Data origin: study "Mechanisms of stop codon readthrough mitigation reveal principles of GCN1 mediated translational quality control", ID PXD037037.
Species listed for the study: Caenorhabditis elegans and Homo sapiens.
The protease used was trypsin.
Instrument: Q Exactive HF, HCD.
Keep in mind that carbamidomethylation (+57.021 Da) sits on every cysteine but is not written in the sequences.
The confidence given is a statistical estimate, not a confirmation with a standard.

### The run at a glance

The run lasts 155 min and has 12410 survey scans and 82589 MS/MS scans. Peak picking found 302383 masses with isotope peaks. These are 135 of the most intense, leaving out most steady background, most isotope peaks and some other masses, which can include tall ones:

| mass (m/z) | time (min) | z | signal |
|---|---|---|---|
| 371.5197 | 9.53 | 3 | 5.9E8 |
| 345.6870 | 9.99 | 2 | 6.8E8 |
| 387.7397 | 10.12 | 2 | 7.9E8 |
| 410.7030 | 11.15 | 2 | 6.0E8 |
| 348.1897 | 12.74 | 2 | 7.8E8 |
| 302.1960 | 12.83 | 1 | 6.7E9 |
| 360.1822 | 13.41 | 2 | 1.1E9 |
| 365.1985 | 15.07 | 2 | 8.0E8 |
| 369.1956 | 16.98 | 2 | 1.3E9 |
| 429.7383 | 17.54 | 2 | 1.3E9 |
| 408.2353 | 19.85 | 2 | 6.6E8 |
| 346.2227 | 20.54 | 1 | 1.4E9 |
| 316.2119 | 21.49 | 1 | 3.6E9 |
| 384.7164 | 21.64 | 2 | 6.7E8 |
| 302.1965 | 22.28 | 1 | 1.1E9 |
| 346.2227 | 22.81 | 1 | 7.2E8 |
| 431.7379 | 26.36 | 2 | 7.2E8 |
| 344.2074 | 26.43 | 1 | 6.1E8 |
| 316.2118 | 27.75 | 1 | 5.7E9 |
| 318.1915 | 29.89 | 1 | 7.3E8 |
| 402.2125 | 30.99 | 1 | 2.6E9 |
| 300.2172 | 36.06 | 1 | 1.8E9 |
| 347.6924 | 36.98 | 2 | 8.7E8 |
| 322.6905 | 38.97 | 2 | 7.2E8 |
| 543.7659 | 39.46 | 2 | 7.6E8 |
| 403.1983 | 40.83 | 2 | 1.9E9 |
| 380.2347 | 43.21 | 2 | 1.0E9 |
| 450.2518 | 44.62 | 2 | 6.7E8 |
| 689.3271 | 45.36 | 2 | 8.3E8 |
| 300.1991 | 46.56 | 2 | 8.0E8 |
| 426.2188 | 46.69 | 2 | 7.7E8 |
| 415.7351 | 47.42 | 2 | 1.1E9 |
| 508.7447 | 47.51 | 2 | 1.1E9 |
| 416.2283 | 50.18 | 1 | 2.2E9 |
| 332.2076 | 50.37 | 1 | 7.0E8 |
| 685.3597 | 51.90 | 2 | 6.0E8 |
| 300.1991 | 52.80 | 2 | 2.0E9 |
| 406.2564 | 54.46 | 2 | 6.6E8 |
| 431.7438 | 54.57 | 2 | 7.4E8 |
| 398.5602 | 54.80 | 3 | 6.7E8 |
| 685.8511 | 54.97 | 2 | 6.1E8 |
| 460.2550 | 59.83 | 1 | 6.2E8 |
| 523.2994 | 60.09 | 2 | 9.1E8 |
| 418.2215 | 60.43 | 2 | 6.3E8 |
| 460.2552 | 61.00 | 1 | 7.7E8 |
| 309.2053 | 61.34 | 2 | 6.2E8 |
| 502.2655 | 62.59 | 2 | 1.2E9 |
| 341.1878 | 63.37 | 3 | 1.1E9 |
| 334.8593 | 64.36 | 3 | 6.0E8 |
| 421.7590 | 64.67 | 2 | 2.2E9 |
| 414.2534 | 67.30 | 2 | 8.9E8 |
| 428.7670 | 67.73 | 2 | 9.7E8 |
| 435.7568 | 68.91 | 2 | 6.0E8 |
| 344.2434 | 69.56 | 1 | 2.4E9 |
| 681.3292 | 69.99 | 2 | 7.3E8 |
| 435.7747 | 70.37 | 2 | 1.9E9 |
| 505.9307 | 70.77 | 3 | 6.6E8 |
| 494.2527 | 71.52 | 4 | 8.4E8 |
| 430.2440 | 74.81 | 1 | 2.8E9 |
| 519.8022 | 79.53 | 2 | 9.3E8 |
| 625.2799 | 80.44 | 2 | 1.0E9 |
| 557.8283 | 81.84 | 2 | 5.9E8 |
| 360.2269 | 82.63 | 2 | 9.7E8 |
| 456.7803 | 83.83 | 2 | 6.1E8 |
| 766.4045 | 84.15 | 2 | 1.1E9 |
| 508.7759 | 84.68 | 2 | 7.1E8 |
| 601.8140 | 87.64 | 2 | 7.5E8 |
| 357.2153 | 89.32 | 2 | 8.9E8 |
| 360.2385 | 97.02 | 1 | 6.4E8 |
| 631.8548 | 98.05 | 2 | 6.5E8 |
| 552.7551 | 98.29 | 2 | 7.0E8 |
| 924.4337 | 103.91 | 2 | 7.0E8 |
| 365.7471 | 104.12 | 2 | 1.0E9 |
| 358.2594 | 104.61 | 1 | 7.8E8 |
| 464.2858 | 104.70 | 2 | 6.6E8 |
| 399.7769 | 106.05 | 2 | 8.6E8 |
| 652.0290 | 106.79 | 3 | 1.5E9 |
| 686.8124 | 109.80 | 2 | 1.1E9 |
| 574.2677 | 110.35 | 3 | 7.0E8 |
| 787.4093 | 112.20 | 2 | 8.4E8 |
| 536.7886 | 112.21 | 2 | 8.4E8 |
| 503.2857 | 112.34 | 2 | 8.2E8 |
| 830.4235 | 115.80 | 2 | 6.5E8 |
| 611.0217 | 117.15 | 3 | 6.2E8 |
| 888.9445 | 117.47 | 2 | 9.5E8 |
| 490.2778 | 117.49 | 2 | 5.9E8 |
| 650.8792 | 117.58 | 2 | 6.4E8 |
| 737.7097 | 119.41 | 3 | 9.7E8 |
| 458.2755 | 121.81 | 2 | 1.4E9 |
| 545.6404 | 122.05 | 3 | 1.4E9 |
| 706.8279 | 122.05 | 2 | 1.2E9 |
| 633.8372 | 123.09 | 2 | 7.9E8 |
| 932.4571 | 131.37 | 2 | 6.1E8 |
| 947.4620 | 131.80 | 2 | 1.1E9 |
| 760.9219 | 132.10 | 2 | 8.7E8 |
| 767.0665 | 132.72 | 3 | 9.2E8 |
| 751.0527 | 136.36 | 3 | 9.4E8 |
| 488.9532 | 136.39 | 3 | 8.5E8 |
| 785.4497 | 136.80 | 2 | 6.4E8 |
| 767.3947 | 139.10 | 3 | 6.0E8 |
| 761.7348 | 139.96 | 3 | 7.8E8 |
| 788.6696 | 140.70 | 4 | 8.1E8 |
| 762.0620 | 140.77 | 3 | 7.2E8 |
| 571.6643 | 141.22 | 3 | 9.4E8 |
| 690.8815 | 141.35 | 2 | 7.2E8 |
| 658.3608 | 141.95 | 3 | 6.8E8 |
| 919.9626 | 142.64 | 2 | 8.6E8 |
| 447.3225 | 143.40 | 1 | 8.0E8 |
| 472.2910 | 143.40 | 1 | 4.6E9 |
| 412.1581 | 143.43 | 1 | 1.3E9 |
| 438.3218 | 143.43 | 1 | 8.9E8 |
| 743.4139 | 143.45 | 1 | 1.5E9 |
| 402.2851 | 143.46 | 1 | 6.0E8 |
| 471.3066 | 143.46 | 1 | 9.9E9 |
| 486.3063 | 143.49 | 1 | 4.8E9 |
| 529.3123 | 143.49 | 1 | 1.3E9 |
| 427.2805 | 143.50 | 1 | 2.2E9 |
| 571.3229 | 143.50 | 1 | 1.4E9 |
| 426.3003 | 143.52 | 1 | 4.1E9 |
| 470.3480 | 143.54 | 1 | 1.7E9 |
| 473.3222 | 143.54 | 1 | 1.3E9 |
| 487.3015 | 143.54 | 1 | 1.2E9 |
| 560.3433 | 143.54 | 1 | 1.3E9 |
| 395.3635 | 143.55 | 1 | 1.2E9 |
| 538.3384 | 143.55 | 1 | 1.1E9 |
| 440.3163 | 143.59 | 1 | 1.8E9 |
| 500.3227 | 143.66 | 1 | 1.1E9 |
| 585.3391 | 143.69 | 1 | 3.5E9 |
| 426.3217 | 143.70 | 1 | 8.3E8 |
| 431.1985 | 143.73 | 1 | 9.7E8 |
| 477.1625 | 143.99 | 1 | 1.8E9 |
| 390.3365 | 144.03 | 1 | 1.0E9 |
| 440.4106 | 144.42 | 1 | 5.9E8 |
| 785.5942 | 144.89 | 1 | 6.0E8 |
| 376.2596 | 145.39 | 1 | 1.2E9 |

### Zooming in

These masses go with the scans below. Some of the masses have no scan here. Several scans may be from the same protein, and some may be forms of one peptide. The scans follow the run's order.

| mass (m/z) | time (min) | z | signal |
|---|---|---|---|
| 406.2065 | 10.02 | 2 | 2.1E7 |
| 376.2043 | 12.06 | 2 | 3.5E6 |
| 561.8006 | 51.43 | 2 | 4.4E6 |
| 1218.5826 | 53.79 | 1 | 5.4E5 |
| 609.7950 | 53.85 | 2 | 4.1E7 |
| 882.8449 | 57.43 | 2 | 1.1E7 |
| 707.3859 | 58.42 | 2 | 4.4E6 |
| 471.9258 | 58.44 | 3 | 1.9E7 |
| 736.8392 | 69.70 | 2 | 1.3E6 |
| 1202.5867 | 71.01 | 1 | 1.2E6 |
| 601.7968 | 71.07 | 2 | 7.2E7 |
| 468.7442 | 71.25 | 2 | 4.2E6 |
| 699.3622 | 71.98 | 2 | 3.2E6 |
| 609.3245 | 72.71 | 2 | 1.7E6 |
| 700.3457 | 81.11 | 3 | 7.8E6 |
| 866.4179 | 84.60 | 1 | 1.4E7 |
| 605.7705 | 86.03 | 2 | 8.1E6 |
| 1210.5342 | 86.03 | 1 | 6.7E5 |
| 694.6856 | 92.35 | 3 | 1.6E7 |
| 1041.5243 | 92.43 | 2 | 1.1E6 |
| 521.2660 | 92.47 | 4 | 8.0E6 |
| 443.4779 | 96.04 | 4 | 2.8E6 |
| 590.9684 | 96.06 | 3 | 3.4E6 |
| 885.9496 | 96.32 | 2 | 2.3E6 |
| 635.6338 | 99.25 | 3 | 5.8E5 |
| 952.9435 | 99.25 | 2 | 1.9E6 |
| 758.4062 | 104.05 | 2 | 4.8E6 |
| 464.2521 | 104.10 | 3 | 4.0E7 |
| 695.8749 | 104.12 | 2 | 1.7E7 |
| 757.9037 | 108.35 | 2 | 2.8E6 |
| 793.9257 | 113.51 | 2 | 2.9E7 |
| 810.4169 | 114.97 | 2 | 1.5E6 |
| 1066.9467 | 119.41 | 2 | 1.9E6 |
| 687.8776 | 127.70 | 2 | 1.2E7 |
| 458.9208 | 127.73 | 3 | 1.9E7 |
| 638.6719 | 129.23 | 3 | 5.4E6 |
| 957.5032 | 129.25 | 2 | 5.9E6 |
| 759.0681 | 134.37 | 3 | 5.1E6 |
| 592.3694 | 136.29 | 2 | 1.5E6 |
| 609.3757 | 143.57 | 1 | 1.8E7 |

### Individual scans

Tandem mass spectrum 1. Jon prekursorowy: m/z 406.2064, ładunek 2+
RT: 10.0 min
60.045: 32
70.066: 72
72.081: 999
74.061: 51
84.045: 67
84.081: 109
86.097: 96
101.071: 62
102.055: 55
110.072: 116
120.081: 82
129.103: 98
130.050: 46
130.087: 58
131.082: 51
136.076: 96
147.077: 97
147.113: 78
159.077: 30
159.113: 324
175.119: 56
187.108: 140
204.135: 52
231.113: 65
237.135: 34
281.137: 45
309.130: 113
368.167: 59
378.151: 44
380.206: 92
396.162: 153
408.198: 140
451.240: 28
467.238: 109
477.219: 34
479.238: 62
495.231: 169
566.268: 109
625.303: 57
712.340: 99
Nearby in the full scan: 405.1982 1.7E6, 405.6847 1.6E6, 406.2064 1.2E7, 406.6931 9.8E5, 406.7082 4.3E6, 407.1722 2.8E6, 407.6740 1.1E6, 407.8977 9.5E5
Possible identities: {"VSGGGHVAQ": "good"}
Source protein: Small ribosomal subunit protein uS9 (rps-16, Q22054)
Peak labels: imm. S = 60.045, imm. V = 72.081, imm. Q-NH3 = 84.045, imm. Q = 101.071, imm. H = 110.072, y1-NH3 = 130.050, y1 = 147.077, a2 = 159.113, b2 = 187.108, HV internal = 237.135, GGGH internal = 309.130, a6 = 467.238, b6-H2O = 477.219, b6 = 495.231, y7 = 625.303, y8 = 712.340

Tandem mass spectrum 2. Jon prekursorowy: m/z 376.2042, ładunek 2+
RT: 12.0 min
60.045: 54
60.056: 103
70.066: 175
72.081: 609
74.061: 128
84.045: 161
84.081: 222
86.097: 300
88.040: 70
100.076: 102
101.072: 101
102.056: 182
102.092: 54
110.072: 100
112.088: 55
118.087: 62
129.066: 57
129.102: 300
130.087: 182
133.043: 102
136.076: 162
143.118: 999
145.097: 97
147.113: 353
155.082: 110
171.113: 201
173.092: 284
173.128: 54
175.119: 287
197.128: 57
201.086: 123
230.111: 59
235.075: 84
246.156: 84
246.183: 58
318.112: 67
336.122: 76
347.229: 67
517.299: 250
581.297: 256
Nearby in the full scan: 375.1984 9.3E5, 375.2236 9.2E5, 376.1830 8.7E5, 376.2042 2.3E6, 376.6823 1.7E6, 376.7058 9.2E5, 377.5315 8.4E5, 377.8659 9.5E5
Possible identities: {"AVSM[Oxidation]TVK": "good", "AVDGYVK": "speculative"}
Different peptides fit this precursor.
Source protein: Probable small nuclear ribonucleoprotein Sm D1 (snr-3, Q10013)
Peak labels for the leading candidate: imm. S = 60.045, imm. V = 72.081, imm. T = 74.061, imm. K-NH3 = 84.081, y1-H2O = 129.102, y1-NH3 = 130.087, a2 = 143.118, y1 = 147.113, b2 = 171.113, y2 = 246.183, SM[Oxidation]T-H2O internal = 318.112, SM[Oxidation]T internal = 336.122, y3 = 347.229, y5-CH4SO = 517.299, y5 = 581.297

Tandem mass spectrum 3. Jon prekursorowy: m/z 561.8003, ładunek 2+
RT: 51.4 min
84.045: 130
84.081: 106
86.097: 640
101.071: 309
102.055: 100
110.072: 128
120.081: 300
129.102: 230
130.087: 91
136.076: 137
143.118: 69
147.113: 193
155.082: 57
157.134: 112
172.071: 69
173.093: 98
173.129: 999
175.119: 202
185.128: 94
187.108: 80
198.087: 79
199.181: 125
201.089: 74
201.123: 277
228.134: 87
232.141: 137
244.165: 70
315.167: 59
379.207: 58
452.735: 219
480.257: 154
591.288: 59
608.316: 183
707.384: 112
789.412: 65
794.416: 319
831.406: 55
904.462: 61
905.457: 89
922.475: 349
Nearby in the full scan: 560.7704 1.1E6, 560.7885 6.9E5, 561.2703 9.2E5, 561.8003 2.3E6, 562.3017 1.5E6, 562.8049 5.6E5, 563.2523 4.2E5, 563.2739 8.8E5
Possible identities: {"TVQSVQTFGR": "firm"}
Source protein: Small ribosomal subunit protein uS9 (rps-16, Q22054)
Peak labels: imm. Q-NH3 = 84.045, imm. Q = 101.071, imm. F = 120.081, a2 = 173.129, y1 = 175.119, SV internal = 187.108, b2 = 201.123, VQ internal = 228.134, y2 = 232.141, VQS internal = 315.167, y3 = 379.207, y8-H2O^2+ = 452.735, y4 = 480.257, y5-NH3 = 591.288, y5 = 608.316, y6 = 707.384, y7 = 794.416, y8-H2O = 904.462, y8-NH3 = 905.457, y8 = 922.475

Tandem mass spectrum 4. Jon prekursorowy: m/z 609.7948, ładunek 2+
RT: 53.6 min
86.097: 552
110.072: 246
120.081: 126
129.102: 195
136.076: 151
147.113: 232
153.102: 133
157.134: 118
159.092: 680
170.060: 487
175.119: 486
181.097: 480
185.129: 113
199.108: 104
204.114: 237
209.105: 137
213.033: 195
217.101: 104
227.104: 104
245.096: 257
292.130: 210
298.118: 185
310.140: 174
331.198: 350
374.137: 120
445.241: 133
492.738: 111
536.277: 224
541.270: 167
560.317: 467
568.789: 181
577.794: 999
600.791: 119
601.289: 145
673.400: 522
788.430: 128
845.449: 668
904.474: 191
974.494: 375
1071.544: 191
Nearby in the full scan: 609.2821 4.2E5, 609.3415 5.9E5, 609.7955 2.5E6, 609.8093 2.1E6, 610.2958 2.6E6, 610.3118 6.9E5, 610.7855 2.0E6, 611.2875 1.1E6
Possible identities: {"M[Oxidation]PEGDLGNTIR": "firm"}
Source protein: Eukaryotic translation initiation factor 5A-1 (iff-1, P34563)
Peak labels: imm. L/I = 86.097, y1 = 175.119, b2-CH4SO = 181.097, PE-CO internal = 199.108, a2 = 217.101, PE internal = 227.104, b2 = 245.096, b3-CH4SO = 310.140, b3 = 374.137, y10^2+ = 536.277, y5 = 560.317, precursor-CH4SO^2+ = 577.794, precursor-H2O^2+ = 600.791, precursor-H2O^2+ M+1 = 601.289, y6 = 673.400, y7 = 788.430, y8 = 845.449, y9 = 974.494, y10 = 1071.544

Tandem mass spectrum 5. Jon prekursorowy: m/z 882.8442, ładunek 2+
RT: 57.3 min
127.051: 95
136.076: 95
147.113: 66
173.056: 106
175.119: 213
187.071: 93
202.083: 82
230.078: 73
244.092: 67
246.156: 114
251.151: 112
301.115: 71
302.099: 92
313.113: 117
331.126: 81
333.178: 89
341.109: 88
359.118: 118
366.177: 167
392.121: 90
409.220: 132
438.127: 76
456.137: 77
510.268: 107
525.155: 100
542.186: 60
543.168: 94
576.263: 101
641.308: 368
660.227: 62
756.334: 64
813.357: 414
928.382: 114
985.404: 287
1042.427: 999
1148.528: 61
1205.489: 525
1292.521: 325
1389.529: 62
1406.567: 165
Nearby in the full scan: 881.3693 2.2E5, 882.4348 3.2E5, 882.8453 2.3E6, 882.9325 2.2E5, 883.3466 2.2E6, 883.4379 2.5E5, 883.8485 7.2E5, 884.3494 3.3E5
Possible identities: not identified

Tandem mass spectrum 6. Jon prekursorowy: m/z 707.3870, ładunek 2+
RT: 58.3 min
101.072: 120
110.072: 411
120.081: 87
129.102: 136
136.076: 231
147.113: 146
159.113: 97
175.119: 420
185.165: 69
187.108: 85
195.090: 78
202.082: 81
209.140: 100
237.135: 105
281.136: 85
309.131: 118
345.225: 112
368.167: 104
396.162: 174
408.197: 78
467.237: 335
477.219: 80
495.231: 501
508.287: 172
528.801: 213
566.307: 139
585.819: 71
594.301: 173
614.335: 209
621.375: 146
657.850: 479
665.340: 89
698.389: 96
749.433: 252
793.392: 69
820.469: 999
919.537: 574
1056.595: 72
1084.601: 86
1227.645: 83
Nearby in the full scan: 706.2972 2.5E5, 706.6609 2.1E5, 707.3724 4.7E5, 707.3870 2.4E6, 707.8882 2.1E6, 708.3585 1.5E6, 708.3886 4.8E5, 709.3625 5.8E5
Relative to scan 1, this peptide measures about 602.36 Da heavier. Recurring here: scan 1's b2 and b6. Shifted by that mass: that scan's y1 to 749.433 (y6 here).
Possible identities: {"VSGGGHVAQIYAVR": "firm"}
Source protein: Small ribosomal subunit protein uS9 (rps-16, Q22054)
Peak labels: imm. Q = 101.072, imm. H = 110.072, imm. Y = 136.076, a2 = 159.113, y1 = 175.119, b2 = 187.108, GH internal = 195.090, SGG internal = 202.082, HV-CO internal = 209.140, HV internal = 237.135, GGGH internal = 309.131, y3 = 345.225, a6 = 467.237, b6-H2O = 477.219, b6 = 495.231, y4 = 508.287, y9^2+ = 528.801, a7 = 566.307, y11^2+ = 585.819, b7 = 594.301, y12^2+ = 614.335, y5 = 621.375, y13^2+ = 657.850, b8 = 665.340, y6 = 749.433, b9 = 793.392, y7 = 820.469, y8 = 919.537, y9 = 1056.595

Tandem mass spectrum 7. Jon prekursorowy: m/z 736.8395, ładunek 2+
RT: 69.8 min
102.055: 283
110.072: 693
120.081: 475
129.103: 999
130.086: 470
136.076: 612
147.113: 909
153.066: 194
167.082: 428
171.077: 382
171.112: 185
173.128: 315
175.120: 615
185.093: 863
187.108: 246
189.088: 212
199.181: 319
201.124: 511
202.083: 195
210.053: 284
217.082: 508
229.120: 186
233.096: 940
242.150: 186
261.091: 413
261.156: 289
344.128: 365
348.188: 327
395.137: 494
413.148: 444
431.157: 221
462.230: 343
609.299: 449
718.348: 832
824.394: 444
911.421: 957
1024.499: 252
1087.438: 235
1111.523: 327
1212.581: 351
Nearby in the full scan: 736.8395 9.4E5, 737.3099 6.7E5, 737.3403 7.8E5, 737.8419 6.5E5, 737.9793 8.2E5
Possible identities: {"EMTSLSSQFNSNK": "firm"}
Source protein: STI1 domain-containing protein (lsy-22, Q93616)
Peak labels: a1 = 102.055, imm. F = 120.081, y1-H2O = 129.103, y1-NH3 = 130.086, y1 = 147.113, TS-H2O internal = 171.077, SL-CO internal = 173.128, TS internal = 189.088, SL internal = 201.124, NS internal = 202.083, a2 = 233.096, b2 = 261.091, y2 = 261.156, b3-H2O = 344.128, y3 = 348.188, b4-H2O = 431.157, y4 = 462.230, y5 = 609.299, y7 = 824.394, y8 = 911.421, y9 = 1024.499, y11 = 1212.581

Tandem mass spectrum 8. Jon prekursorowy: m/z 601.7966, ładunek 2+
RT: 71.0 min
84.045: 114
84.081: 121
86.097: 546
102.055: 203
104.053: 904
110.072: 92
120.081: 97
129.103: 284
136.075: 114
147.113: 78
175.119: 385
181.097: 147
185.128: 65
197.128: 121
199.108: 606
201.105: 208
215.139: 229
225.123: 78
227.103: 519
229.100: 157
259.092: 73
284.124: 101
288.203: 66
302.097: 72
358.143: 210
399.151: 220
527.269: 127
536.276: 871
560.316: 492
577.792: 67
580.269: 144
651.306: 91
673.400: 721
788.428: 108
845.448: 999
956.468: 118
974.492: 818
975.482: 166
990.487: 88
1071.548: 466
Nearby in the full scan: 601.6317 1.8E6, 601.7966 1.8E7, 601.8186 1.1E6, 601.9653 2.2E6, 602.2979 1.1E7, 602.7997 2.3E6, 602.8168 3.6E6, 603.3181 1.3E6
Against scan 4, this peptide measures about 16.00 Da lighter. Recurring here: scan 4's y1, y5, y6, y7, y8, y9, y10 and y10^2+. Shifted by that mass: that scan's b2 to 229.100, b3 to 358.143.
Possible identities: {"MPEGDLGNTIR": "firm"}
Source protein: Eukaryotic translation initiation factor 5A-1 (iff-1, P34563)
Peak labels: imm. E-H2O = 84.045, imm. L/I = 86.097, imm. E = 102.055, imm. M = 104.053, y1 = 175.119, TI-H2O internal = 197.128, PE-CO internal = 199.108, a2 = 201.105, TI internal = 215.139, PE internal = 227.103, b2 = 229.100, PEG internal = 284.124, y2 = 288.203, EGD internal = 302.097, b3 = 358.143, PEGD internal = 399.151, y10-H2O^2+ = 527.269, y10^2+ = 536.276, y5 = 560.316, y6 = 673.400, y7 = 788.428, y8 = 845.448, y9 = 974.492, y10 = 1071.548

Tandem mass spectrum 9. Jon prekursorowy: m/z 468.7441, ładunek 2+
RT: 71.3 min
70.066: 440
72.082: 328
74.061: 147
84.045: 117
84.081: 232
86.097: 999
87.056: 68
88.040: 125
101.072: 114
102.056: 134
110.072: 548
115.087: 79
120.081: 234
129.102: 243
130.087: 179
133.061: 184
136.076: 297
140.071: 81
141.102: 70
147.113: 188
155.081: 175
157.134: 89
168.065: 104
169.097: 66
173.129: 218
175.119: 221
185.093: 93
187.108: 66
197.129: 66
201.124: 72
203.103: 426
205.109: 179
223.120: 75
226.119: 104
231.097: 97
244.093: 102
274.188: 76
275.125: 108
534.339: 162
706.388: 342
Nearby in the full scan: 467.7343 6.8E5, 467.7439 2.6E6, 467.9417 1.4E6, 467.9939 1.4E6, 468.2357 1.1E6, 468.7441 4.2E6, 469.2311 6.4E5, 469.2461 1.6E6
Possible identities: {"TEGDFLVR": "good"}
Source protein: SHC-transforming protein homolog 1 (shc-1, Q9TYT3)
Peak labels: imm. V = 72.082, a1 = 74.061, imm. E-H2O = 84.045, imm. L/I = 86.097, imm. D = 88.040, imm. E = 102.056, imm. F = 120.081, y1 = 175.119, a2 = 203.103, b2 = 231.097, y2 = 274.188, y4 = 534.339, y6 = 706.388

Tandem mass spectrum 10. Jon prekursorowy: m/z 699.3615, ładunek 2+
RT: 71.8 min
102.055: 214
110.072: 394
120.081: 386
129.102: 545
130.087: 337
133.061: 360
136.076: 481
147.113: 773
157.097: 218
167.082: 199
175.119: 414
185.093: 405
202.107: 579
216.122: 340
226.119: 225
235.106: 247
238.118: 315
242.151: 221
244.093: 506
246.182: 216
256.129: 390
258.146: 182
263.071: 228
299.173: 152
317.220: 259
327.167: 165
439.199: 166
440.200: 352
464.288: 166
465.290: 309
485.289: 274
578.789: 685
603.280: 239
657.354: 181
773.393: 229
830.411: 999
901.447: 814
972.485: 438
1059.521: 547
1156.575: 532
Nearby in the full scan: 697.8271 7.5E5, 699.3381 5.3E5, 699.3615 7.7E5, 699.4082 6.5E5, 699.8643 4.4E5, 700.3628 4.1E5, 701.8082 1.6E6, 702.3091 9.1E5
Possible identities: unknown

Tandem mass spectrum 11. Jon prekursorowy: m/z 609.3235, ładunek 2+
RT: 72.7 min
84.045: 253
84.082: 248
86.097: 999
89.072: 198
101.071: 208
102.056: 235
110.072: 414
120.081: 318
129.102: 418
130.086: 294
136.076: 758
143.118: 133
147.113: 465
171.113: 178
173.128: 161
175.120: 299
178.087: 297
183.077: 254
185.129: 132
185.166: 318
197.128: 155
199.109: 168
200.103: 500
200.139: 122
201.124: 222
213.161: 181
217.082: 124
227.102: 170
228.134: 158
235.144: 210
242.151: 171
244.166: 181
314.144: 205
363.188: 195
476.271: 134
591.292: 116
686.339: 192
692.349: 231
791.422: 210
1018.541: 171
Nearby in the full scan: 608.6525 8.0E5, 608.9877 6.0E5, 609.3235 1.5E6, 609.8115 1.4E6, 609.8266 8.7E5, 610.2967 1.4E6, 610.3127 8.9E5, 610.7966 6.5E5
Possible identities: {"AQNLVTDISEK": "firm"}
Source protein: Mitochondrial import inner membrane translocase subunit tim-13 (tin-13, O45319)
Peak labels: imm. E-H2O = 84.045, imm. K-NH3 = 84.082, imm. L/I = 86.097, imm. Q = 101.071, imm. E = 102.056, y1-H2O = 129.102, y1-NH3 = 130.086, y1 = 147.113, b2-NH3 = 183.077, b2 = 200.103, b3 = 314.144, y3 = 363.188, y4 = 476.271, y5 = 591.292, y6 = 692.349, y7 = 791.422, y9 = 1018.541

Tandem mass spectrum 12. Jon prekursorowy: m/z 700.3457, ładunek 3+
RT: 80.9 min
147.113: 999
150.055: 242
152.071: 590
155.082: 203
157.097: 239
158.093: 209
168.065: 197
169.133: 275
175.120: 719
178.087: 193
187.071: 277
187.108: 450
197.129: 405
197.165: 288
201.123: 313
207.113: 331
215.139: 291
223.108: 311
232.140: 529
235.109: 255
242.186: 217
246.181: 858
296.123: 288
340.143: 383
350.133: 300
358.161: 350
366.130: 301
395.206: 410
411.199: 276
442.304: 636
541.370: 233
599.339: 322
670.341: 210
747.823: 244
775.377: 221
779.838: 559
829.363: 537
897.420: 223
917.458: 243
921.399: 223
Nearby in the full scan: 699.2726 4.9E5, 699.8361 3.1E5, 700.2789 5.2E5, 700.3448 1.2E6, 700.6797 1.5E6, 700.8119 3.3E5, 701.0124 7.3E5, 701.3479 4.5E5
Possible identities: {"KLEDICPSTHN[Deamidated]M[Oxidation]DVPVVK": "tentative"}
Source protein: Eukaryotic translation initiation factor 5A-1 (iff-1, P34563) (or a close relative), if the peptide is right
Peak labels: y1 = 147.113, b2 = 242.186, y2 = 246.181, LED internal = 358.161, y4 = 442.304, y5 = 541.370, b5 = 599.339, b13^2+ = 779.838, b14^2+ = 829.363

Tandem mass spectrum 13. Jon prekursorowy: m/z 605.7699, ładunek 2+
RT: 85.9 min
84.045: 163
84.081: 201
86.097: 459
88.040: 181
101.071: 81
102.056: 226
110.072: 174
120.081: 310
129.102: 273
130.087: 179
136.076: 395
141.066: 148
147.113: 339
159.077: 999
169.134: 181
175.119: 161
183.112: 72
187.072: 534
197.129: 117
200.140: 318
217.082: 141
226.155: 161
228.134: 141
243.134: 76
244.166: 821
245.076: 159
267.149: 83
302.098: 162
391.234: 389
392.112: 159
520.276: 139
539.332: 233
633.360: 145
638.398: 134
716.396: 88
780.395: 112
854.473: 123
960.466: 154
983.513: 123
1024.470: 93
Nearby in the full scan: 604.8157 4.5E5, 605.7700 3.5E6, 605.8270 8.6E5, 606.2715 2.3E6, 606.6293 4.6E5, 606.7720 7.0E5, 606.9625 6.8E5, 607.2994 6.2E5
Possible identities: {"DADEM[Oxidation]IEFPK": "firm"}
Source protein: Downstream Of DAF-16 (Regulated by DAF-16) (dod-23, Q20615)
Peak labels: imm. E-H2O = 84.045, imm. K-NH3 = 84.081, imm. L/I = 86.097, a1 = 88.040, imm. E = 102.056, imm. F = 120.081, y1-H2O = 129.102, y1-NH3 = 130.087, y1 = 147.113, a2 = 159.077, b2 = 187.072, DE-CO internal = 217.082, y2-H2O = 226.155, IE internal = 243.134, y2 = 244.166, DE internal = 245.076, b3 = 302.098, y3 = 391.234, DEM[Oxidation] internal = 392.112, y4 = 520.276, y5 = 633.360, y6-CH4SO = 716.396, y6 = 780.395, y8-CH4SO = 960.466, y8 = 1024.470

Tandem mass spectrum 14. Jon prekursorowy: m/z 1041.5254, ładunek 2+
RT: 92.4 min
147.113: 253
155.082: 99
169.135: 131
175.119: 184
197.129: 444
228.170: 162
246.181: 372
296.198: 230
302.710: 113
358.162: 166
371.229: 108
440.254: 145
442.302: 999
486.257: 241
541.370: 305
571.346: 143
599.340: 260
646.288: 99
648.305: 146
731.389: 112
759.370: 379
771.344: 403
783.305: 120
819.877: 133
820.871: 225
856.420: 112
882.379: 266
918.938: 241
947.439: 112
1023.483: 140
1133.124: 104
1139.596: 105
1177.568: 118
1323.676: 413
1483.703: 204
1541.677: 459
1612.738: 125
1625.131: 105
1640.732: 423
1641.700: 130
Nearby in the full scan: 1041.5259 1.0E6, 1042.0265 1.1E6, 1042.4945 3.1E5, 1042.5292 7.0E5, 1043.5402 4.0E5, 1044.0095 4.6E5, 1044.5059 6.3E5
Possible identities: {"KLEDICPSTHNMDVPVVK": "firm"}
Source protein: Eukaryotic translation initiation factor 5A-1 (iff-1, P34563) (or a close relative)
Peak labels: y1 = 147.113, VP-CO internal = 169.135, VP internal = 197.129, y2-H2O = 228.170, y2 = 246.181, VPV internal = 296.198, LED internal = 358.162, b3 = 371.229, y4 = 442.302, b4 = 486.257, y5 = 541.370, a5 = 571.346, b5 = 599.340, b11^2+ = 648.305, b6 = 759.370, b13^2+ = 771.344, b14^2+ = 820.871, b7 = 856.420, b16^2+ = 918.938, y10 = 1139.596, y12 = 1323.676, y13 = 1483.703, b13 = 1541.677, a14 = 1612.738, b14 = 1640.732

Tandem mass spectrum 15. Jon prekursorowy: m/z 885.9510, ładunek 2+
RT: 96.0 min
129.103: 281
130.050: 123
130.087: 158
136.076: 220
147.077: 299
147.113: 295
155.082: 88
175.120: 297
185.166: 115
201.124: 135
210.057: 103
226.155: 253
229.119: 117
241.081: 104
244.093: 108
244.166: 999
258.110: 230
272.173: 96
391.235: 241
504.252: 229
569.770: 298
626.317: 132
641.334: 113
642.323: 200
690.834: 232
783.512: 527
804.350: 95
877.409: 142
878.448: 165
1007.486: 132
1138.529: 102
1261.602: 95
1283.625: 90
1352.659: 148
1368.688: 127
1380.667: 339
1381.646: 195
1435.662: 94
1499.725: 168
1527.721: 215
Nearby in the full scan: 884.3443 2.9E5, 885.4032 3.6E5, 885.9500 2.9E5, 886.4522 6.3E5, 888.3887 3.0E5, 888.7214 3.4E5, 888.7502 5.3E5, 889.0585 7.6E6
Relative to scan 13, the neutral mass is about 560.36 Da heavier. Recurring here: scan 13's y1, y2 and y3.
Possible identities: {"GIIHRDADEMIEFPK": "firm"}
Source protein: Downstream Of DAF-16 (Regulated by DAF-16) (dod-23, Q20615)
Peak labels: y1-H2O = 129.103, y1-NH3 = 130.087, y1 = 147.113, y2-H2O = 226.155, y2 = 244.166, y3 = 391.235, b9^2+ = 504.252, b10^2+ = 569.770, b11^2+ = 626.317, b12^2+ = 690.834, b8 = 878.448, b9 = 1007.486, b10 = 1138.529, a12 = 1352.659, b12 = 1380.667, a13 = 1499.725, b13 = 1527.721

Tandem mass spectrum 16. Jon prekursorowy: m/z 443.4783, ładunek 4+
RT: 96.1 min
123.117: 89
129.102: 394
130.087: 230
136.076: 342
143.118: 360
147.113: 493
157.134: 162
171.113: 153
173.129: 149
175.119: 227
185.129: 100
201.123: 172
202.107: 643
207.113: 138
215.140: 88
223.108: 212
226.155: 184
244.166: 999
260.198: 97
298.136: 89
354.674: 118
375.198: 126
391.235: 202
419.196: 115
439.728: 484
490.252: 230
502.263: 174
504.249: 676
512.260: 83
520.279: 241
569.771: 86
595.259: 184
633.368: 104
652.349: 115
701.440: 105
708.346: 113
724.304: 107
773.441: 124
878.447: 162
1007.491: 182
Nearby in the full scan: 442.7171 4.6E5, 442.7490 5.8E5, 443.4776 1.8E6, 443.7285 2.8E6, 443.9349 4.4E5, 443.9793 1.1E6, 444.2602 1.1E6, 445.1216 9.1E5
The same neutral mass as scan 15, at another charge and at about the same time. Shared peaks include scan 15's b8, b9, b9^2+, b10^2+, y1, y2 and y3.
Possible identities: {"GIIHRDADEMIEFPK": "firm"}
Source protein: Downstream Of DAF-16 (Regulated by DAF-16) (dod-23, Q20615)
Peak labels: y1-H2O = 129.102, y1-NH3 = 130.087, a2 = 143.118, y1 = 147.113, b2 = 171.113, y2-H2O = 226.155, y2 = 244.166, y3 = 391.235, b8^2+ = 439.728, y4-H2O = 502.263, b9^2+ = 504.249, y4 = 520.279, b10^2+ = 569.771, y5 = 633.368, b8 = 878.447, b9 = 1007.491

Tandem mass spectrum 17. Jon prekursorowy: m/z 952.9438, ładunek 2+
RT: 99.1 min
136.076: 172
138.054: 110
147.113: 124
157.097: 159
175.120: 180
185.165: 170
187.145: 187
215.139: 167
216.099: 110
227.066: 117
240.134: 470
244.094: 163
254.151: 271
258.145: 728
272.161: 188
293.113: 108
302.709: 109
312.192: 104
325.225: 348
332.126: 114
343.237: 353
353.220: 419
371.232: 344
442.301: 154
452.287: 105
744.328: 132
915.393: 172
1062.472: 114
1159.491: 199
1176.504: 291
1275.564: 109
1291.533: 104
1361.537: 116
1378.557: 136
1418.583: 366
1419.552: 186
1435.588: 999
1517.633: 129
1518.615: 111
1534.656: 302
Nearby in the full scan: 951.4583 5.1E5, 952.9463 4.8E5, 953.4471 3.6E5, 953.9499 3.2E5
Possible identities: {"VGTLVGSDNFGNRYYEN": "firm"}
Source protein: Probable NADH dehydrogenase [ubiquinone] 1 alpha subcomplex subunit 12 (ndua-12, Q9N2W7)
Peak labels: imm. Y = 136.076, b2 = 157.097, TL-CO internal = 187.145, TL internal = 215.139, b3-H2O = 240.134, y2-H2O = 244.094, GTL-H2O internal = 254.151, b3 = 258.145, GTL internal = 272.161, YE internal = 293.113, a4 = 343.237, b4-H2O = 353.220, b4 = 371.232, b5-H2O = 452.287, y5 = 744.328, y7 = 915.393, y8 = 1062.472, y9-NH3 = 1159.491, y9 = 1176.504, y10 = 1291.533, y11-NH3 = 1361.537, y11 = 1378.557, y12 = 1435.588, y13-NH3 = 1517.633, y13 = 1534.656

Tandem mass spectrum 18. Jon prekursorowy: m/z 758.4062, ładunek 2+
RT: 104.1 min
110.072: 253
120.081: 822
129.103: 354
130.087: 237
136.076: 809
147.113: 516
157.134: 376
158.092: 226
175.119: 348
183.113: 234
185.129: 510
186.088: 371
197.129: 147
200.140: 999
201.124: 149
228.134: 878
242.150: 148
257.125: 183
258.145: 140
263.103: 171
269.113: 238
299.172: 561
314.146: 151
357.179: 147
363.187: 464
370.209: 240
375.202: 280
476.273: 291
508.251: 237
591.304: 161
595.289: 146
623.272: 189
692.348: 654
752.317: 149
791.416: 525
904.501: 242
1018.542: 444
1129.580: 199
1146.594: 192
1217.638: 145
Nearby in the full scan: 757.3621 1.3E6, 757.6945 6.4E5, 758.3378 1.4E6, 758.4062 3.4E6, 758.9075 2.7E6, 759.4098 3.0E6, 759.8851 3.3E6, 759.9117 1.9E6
Against scan 11, the neutral mass is about 298.17 Da heavier. Shared peaks include scan 11's y1, y3, y4, y5, y6, y7 and y9.
Possible identities: {"LANAQNLVTDISEK": "firm"}
Source protein: Mitochondrial import inner membrane translocase subunit tim-13 (tin-13, O45319)
Peak labels: y1-H2O = 129.103, y1-NH3 = 130.087, y1 = 147.113, a2 = 157.134, AN-CO internal = 158.092, VT-H2O internal = 183.113, b2 = 185.129, AN internal = 186.088, NL-CO internal = 200.140, VT internal = 201.124, NL internal = 228.134, ANA internal = 257.125, y2-H2O = 258.145, b3 = 299.172, NAQ internal = 314.146, y3 = 363.187, b4 = 370.209, y4 = 476.273, y5 = 591.304, b6-NH3 = 595.289, y6 = 692.348, y7 = 791.416, y8 = 904.501, y9 = 1018.542, y10-NH3 = 1129.580, y10 = 1146.594, y11 = 1217.638

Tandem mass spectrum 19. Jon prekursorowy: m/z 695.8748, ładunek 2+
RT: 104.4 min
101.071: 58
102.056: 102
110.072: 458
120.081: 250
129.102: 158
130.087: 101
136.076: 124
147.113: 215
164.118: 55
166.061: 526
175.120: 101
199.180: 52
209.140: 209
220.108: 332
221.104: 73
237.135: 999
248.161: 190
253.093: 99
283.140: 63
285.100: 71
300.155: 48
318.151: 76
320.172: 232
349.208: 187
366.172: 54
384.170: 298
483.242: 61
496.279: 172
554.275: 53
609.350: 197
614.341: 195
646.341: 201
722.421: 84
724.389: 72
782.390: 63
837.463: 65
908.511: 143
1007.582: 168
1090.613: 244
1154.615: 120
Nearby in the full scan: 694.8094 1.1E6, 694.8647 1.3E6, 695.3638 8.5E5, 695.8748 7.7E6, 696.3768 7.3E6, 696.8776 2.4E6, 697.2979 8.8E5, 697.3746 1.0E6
Possible identities: {"VHM[Oxidation]VAIDIFTTK": "firm"}
Source protein: Eukaryotic translation initiation factor 5A-1 (iff-1, P34563)
Peak labels: imm. H = 110.072, imm. F = 120.081, y1-H2O = 129.102, y1-NH3 = 130.087, y1 = 147.113, a2 = 209.140, b2 = 237.135, y2 = 248.161, HM[Oxidation] internal = 285.100, AID internal = 300.155, M[Oxidation]VA internal = 318.151, b3-CH4SO = 320.172, y3 = 349.208, b3 = 384.170, b4 = 483.242, y4 = 496.279, b5 = 554.275, y11-CH4SO^2+ = 614.341, y11^2+ = 646.341, y6 = 724.389, b7 = 782.390, y7 = 837.463, y8 = 908.511, y9 = 1007.582, y10-CH4SO = 1090.613, y10 = 1154.615

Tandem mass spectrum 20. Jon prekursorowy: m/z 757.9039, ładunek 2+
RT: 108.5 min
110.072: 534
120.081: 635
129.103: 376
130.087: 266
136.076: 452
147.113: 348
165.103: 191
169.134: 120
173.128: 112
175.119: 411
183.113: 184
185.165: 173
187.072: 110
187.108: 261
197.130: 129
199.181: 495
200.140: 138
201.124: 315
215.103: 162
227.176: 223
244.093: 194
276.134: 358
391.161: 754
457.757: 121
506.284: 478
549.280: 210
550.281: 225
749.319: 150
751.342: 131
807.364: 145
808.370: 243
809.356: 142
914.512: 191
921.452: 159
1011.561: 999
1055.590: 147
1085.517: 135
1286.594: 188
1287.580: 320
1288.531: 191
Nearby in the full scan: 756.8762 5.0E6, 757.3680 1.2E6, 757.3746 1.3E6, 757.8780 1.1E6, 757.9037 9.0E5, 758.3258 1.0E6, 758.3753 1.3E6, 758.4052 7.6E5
Possible identities: {"FQDIPPLTVSQNR": "firm"}
Source protein: Protein AAR2 homolog (F10B5.2, Q09305)
Peak labels: imm. F = 120.081, y1 = 175.119, b2 = 276.134, b3 = 391.161, y8^2+ = 457.757, y9^2+ = 506.284, y8 = 914.512, b9 = 1011.561

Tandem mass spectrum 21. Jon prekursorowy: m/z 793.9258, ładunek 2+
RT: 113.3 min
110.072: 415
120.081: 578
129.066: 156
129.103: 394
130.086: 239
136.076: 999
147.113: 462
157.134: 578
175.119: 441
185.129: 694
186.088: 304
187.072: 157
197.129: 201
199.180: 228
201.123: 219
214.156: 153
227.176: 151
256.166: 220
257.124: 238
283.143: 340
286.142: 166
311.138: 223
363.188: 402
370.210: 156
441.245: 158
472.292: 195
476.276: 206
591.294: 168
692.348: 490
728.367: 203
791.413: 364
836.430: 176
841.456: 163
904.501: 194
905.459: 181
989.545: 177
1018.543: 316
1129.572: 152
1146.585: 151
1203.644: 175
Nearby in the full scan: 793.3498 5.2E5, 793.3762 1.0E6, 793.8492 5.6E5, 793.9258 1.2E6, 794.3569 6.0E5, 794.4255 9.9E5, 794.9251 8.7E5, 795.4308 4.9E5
Against scan 18, the neutral mass is about 71.04 Da heavier. Shared peaks include that scan's y1, y3, y4, y5, y6, y7, y8 and y9. Shifted by that mass: scan 18's b2 to 256.166 (b3 here), b3 to 370.210 (b4 here), b4 to 441.245 (b5 here).
Possible identities: {"ALANAQNLVTDISEK": "firm"}
Source protein: Mitochondrial import inner membrane translocase subunit tim-13 (tin-13, O45319)
Peak labels: y1-H2O = 129.103, y1-NH3 = 130.086, y1 = 147.113, a2 = 157.134, b2 = 185.129, AN internal = 186.088, VT internal = 201.123, b3 = 256.166, ANA internal = 257.124, y3 = 363.188, b4 = 370.210, b5 = 441.245, y4 = 476.276, y5 = 591.294, y6 = 692.348, y7 = 791.413, y8 = 904.501, y9 = 1018.543, y10-NH3 = 1129.572

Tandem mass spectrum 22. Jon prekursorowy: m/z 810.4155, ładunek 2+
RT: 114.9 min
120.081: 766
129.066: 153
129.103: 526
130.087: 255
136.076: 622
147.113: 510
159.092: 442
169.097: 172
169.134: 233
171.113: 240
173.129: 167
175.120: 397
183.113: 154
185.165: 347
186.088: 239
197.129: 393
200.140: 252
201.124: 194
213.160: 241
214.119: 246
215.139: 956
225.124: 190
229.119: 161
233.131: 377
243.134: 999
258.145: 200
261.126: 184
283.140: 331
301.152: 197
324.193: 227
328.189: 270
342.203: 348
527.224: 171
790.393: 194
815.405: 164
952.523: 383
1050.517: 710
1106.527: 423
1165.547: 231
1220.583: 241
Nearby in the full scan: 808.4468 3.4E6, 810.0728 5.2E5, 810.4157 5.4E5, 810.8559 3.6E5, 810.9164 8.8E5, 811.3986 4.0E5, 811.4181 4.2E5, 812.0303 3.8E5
Possible identities: {"EIVLDPYSDEALQK": "good"}
Source protein: ELM2 domain-containing protein (CELE_Y42H9AR.4, Q9N3Y3)
Peak labels: y1-H2O = 129.103, y1-NH3 = 130.087, imm. Y = 136.076, y1 = 147.113, IV-CO internal = 185.165, LD-CO internal = 201.124, IV internal = 213.160, a2 = 215.139, b2-H2O = 225.124, LD internal = 229.119, PY-CO internal = 233.131, b2 = 243.134, y2-NH3 = 258.145, PY internal = 261.126, b3-H2O = 324.193, VLD internal = 328.189, b3 = 342.203, y7 = 790.393, y9 = 1050.517, y10 = 1165.547

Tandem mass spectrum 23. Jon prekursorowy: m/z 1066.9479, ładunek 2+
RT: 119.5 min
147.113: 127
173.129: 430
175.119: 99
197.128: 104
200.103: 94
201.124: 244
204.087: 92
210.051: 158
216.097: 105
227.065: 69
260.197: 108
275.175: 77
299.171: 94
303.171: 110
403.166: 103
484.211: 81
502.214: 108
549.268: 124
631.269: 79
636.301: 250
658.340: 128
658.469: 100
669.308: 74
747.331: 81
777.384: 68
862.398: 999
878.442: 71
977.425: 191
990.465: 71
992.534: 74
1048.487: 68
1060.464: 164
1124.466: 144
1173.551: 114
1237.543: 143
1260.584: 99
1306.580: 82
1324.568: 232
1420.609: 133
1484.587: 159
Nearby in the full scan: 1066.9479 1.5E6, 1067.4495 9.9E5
Possible identities: {"SIEDGFCSLM[Oxidation]DPESCELK": "firm"}
Source protein: Eukaryotic translation initiation factor 5A-1 (iff-1, P34563)
Peak labels: y1 = 147.113, a2 = 173.129, b2 = 201.124, y2 = 260.197, CEL internal = 403.166, b5 = 502.214, y4 = 549.268, b6-H2O = 631.269, y5 = 636.301, y6-H2O = 747.331, y7 = 862.398, y8 = 977.425, y9-CH4SO = 1060.464, y9 = 1124.466, y10-CH4SO = 1173.551, y10 = 1237.543, y11-CH4SO = 1260.584, y11 = 1324.568, y12-CH4SO = 1420.609

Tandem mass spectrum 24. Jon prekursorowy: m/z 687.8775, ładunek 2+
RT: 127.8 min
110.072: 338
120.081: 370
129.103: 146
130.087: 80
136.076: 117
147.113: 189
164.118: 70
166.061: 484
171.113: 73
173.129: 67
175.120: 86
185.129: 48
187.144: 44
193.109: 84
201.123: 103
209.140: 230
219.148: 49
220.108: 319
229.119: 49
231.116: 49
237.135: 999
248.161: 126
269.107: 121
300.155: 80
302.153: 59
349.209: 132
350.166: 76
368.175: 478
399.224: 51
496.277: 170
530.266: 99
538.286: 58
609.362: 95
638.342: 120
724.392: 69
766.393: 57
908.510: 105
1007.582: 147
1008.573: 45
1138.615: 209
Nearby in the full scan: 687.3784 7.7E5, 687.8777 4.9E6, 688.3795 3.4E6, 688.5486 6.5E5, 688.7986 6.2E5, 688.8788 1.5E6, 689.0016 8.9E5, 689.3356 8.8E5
Against scan 19, this peptide measures about 15.99 Da lighter. Recurring here: scan 19's b2, y1, y2, y3, y4, y6, y8 and y9. Moved by the same mass, divided by the ion's charge: scan 19's b3 to 368.175, b5 to 538.286, b7 to 766.393, y10 to 1138.615, y11^2+ to 638.342.
Possible identities: {"VHMVAIDIFTTK": "firm"}
Source protein: Eukaryotic translation initiation factor 5A-1 (iff-1, P34563)
Peak labels: imm. H = 110.072, imm. F = 120.081, y1-H2O = 129.103, y1-NH3 = 130.087, y1 = 147.113, VA internal = 171.113, AI internal = 185.129, ID-CO internal = 201.123, a2 = 209.140, ID internal = 229.119, MV internal = 231.116, b2 = 237.135, y2 = 248.161, HM internal = 269.107, AID internal = 300.155, MVA internal = 302.153, y3 = 349.209, b3-H2O = 350.166, b3 = 368.175, VAID internal = 399.224, y4 = 496.277, b5 = 538.286, y5 = 609.362, y11^2+ = 638.342, y6 = 724.392, b7 = 766.393, y8 = 908.510, y9 = 1007.582, y10 = 1138.615

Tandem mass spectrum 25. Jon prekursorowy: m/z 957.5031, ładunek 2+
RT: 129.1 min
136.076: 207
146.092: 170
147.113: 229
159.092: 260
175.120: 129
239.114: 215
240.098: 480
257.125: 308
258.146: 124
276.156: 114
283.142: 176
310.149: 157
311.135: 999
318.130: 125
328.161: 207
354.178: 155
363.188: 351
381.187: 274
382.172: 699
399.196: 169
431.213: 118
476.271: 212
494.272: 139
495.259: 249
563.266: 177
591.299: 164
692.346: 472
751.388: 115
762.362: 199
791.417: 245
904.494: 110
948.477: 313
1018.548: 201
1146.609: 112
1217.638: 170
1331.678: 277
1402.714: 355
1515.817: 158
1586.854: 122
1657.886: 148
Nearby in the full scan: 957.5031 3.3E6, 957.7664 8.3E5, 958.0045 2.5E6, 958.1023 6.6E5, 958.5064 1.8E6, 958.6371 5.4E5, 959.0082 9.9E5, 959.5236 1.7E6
Compared with scan 21, the neutral mass is about 327.15 Da heavier. The peaks in common include scan 21's y1, y3, y4, y5, y6, y7, y8 and y9.
Possible identities: {"QQAALANAQNLVTDISEK": "firm"}
Source protein: Mitochondrial import inner membrane translocase subunit tim-13 (tin-13, O45319)
Peak labels: y1 = 147.113, b2-H2O = 239.114, b2-NH3 = 240.098, b2 = 257.125, y2-H2O = 258.146, y2 = 276.156, b3-H2O = 310.149, b3-NH3 = 311.135, b3 = 328.161, y3 = 363.188, b4-H2O = 381.187, b4-NH3 = 382.172, b4 = 399.196, y4 = 476.271, b5-H2O = 494.272, b5-NH3 = 495.259, y5 = 591.299, y6 = 692.346, b8-NH3 = 751.388, y7 = 791.417, y8 = 904.494, y9 = 1018.548, y10 = 1146.609, y11 = 1217.638, y12 = 1331.678, y13 = 1402.714, y14 = 1515.817, y15 = 1586.854, y16 = 1657.886
Probable second peptide in the scan: TSELVYNQESEWAEQQWAQTGEEK [z=3] - b3 = 318.130, b4 = 431.213, y5 = 563.266, y7 = 762.362

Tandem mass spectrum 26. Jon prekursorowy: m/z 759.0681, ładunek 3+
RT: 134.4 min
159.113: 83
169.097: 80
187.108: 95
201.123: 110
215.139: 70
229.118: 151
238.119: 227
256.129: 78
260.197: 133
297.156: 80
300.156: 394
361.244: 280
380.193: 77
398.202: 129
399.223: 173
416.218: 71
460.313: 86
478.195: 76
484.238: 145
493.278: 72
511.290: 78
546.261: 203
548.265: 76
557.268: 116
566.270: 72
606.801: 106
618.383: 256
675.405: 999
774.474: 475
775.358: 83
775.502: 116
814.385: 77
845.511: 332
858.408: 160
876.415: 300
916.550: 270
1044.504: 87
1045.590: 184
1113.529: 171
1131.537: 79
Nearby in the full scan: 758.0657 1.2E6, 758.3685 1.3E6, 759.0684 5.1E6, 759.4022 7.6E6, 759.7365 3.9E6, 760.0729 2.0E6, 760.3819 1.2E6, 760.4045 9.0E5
Possible identities: {"[Acetyl]-ADIVMTQTPSSVSAAVGGTVTIK": "good"}
Peak labels: SV-CO internal = 159.113, SV-H2O internal = 169.097, SV internal = 187.108, TV internal = 201.123, TI internal = 215.139, DI internal = 229.118, y2 = 260.197, y3 = 361.244, y4 = 460.313, y6 = 618.383, y7 = 675.405, y8 = 774.474, y9 = 845.511, y10 = 916.550

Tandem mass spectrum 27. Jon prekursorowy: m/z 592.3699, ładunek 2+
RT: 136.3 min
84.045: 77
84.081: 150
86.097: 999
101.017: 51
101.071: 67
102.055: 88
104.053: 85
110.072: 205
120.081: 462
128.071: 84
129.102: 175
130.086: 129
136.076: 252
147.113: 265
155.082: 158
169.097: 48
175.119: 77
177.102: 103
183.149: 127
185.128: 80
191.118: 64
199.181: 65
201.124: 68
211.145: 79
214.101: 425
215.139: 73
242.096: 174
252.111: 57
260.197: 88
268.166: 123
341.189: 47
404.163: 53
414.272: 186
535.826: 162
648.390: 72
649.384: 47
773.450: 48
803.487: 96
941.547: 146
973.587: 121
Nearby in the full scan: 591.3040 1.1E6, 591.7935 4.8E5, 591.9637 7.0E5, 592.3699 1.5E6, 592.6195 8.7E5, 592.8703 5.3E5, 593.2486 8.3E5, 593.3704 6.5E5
Possible identities: {"LPGISETILLK": "firm"}
Source protein: ELM2 domain-containing protein (CELE_Y42H9AR.4, Q9N3Y3)
Peak labels: imm. E-H2O = 84.045, imm. K-NH3 = 84.081, imm. L/I = 86.097, imm. E = 102.055, y1-H2O = 129.102, y1-NH3 = 130.086, y1 = 147.113, a2 = 183.149, b2 = 211.145, y2 = 260.197, b3 = 268.166, y10^2+ = 535.826, y7 = 803.487, y9 = 973.587

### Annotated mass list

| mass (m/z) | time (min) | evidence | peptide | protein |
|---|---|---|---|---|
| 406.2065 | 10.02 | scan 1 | VSGGGHVAQ | rps-16 |
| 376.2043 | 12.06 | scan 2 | AVSM[Oxidation]TVK | snr-3 |
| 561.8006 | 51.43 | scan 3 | TVQSVQTFGR | rps-16 |
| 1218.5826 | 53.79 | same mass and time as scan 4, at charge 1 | M[Oxidation]PEGDLGNTIR | iff-1 |
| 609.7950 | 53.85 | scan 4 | M[Oxidation]PEGDLGNTIR | iff-1 |
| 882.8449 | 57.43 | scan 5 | no label | - |
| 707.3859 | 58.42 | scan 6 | VSGGGHVAQIYAVR | rps-16 |
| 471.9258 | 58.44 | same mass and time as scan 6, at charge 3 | VSGGGHVAQIYAVR | rps-16 |
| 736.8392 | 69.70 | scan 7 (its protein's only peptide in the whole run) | EMTSLSSQFNSNK | lsy-22 (rests on one peptide) |
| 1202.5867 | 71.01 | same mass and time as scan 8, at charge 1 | MPEGDLGNTIR | iff-1 |
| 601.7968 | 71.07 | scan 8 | MPEGDLGNTIR | iff-1 |
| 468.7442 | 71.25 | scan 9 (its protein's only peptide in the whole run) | TEGDFLVR | shc-1 (rests on one peptide) |
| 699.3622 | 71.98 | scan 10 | no label | - |
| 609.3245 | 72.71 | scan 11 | AQNLVTDISEK | tin-13 |
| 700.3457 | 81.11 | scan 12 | KLEDICPSTHN[Deamidated]M[Oxidation]DVPVVK (uncertain) | iff-1 (or a close relative), if the peptide is right |
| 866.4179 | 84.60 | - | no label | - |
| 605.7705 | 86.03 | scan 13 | DADEM[Oxidation]IEFPK | dod-23 |
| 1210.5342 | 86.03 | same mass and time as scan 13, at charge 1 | DADEM[Oxidation]IEFPK | dod-23 |
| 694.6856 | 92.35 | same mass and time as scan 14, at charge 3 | KLEDICPSTHNMDVPVVK | iff-1 (or a close relative) |
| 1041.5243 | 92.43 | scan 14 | KLEDICPSTHNMDVPVVK | iff-1 (or a close relative) |
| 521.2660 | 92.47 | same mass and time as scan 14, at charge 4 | KLEDICPSTHNMDVPVVK | iff-1 (or a close relative) |
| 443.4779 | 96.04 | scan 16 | GIIHRDADEMIEFPK | dod-23 |
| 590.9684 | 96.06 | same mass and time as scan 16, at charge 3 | GIIHRDADEMIEFPK | dod-23 |
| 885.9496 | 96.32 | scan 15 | GIIHRDADEMIEFPK | dod-23 |
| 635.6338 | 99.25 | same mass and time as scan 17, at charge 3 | VGTLVGSDNFGNRYYEN | ndua-12 |
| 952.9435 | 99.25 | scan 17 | VGTLVGSDNFGNRYYEN | ndua-12 |
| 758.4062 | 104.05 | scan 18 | LANAQNLVTDISEK | tin-13 |
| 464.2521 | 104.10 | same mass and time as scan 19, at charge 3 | VHM[Oxidation]VAIDIFTTK | iff-1 |
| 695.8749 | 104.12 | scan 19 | VHM[Oxidation]VAIDIFTTK | iff-1 |
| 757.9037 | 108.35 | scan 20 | FQDIPPLTVSQNR | F10B5.2 |
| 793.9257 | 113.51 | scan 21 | ALANAQNLVTDISEK | tin-13 |
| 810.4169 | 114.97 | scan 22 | EIVLDPYSDEALQK | ELM2 domain-containing protein (Q9N3Y3) |
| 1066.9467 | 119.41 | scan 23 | SIEDGFCSLM[Oxidation]DPESCELK | iff-1 |
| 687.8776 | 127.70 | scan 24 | VHMVAIDIFTTK | iff-1 |
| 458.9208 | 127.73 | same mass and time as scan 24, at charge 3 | VHMVAIDIFTTK | iff-1 |
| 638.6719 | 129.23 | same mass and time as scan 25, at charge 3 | QQAALANAQNLVTDISEK | tin-13 |
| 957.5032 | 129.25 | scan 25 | QQAALANAQNLVTDISEK | tin-13 |
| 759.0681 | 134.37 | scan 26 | [Acetyl]-ADIVMTQTPSSVSAAVGGTVTIK | - |
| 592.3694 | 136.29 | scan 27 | LPGISETILLK | ELM2 domain-containing protein (Q9N3Y3) |
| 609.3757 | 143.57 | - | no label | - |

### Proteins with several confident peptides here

- Scans 1, 3 and 6: 3 peptides of Small ribosomal subunit protein uS9 (rps-16, Q22054). These scans cover residues 4-13 and 70-83 of its 144 residues.
- Scans 4, 8, 14, 19, 23 and 24: 4 peptides of Eukaryotic translation initiation factor 5A-1 (iff-1, P34563). These scans cover residues 60-89, 97-114 and 119-129 of its 161 residues. 1 of the peptides could also come from a close relative. Scan 12 may belong here too.
- Scans 11, 18, 21 and 25: 4 peptides of Mitochondrial import inner membrane translocase subunit tim-13 (tin-13, O45319). These scans cover residues 27-44 of its 108 residues.
- Scans 13, 15 and 16: 2 peptides of Downstream Of DAF-16 (Regulated by DAF-16) (dod-23, Q20615). These scans cover residues 32-46 of its 168 residues.
- Scans 22 and 27: 2 peptides of ELM2 domain-containing protein (CELE_Y42H9AR.4, Q9N3Y3). These scans cover residues 197-210 and 578-588 of its 627 residues.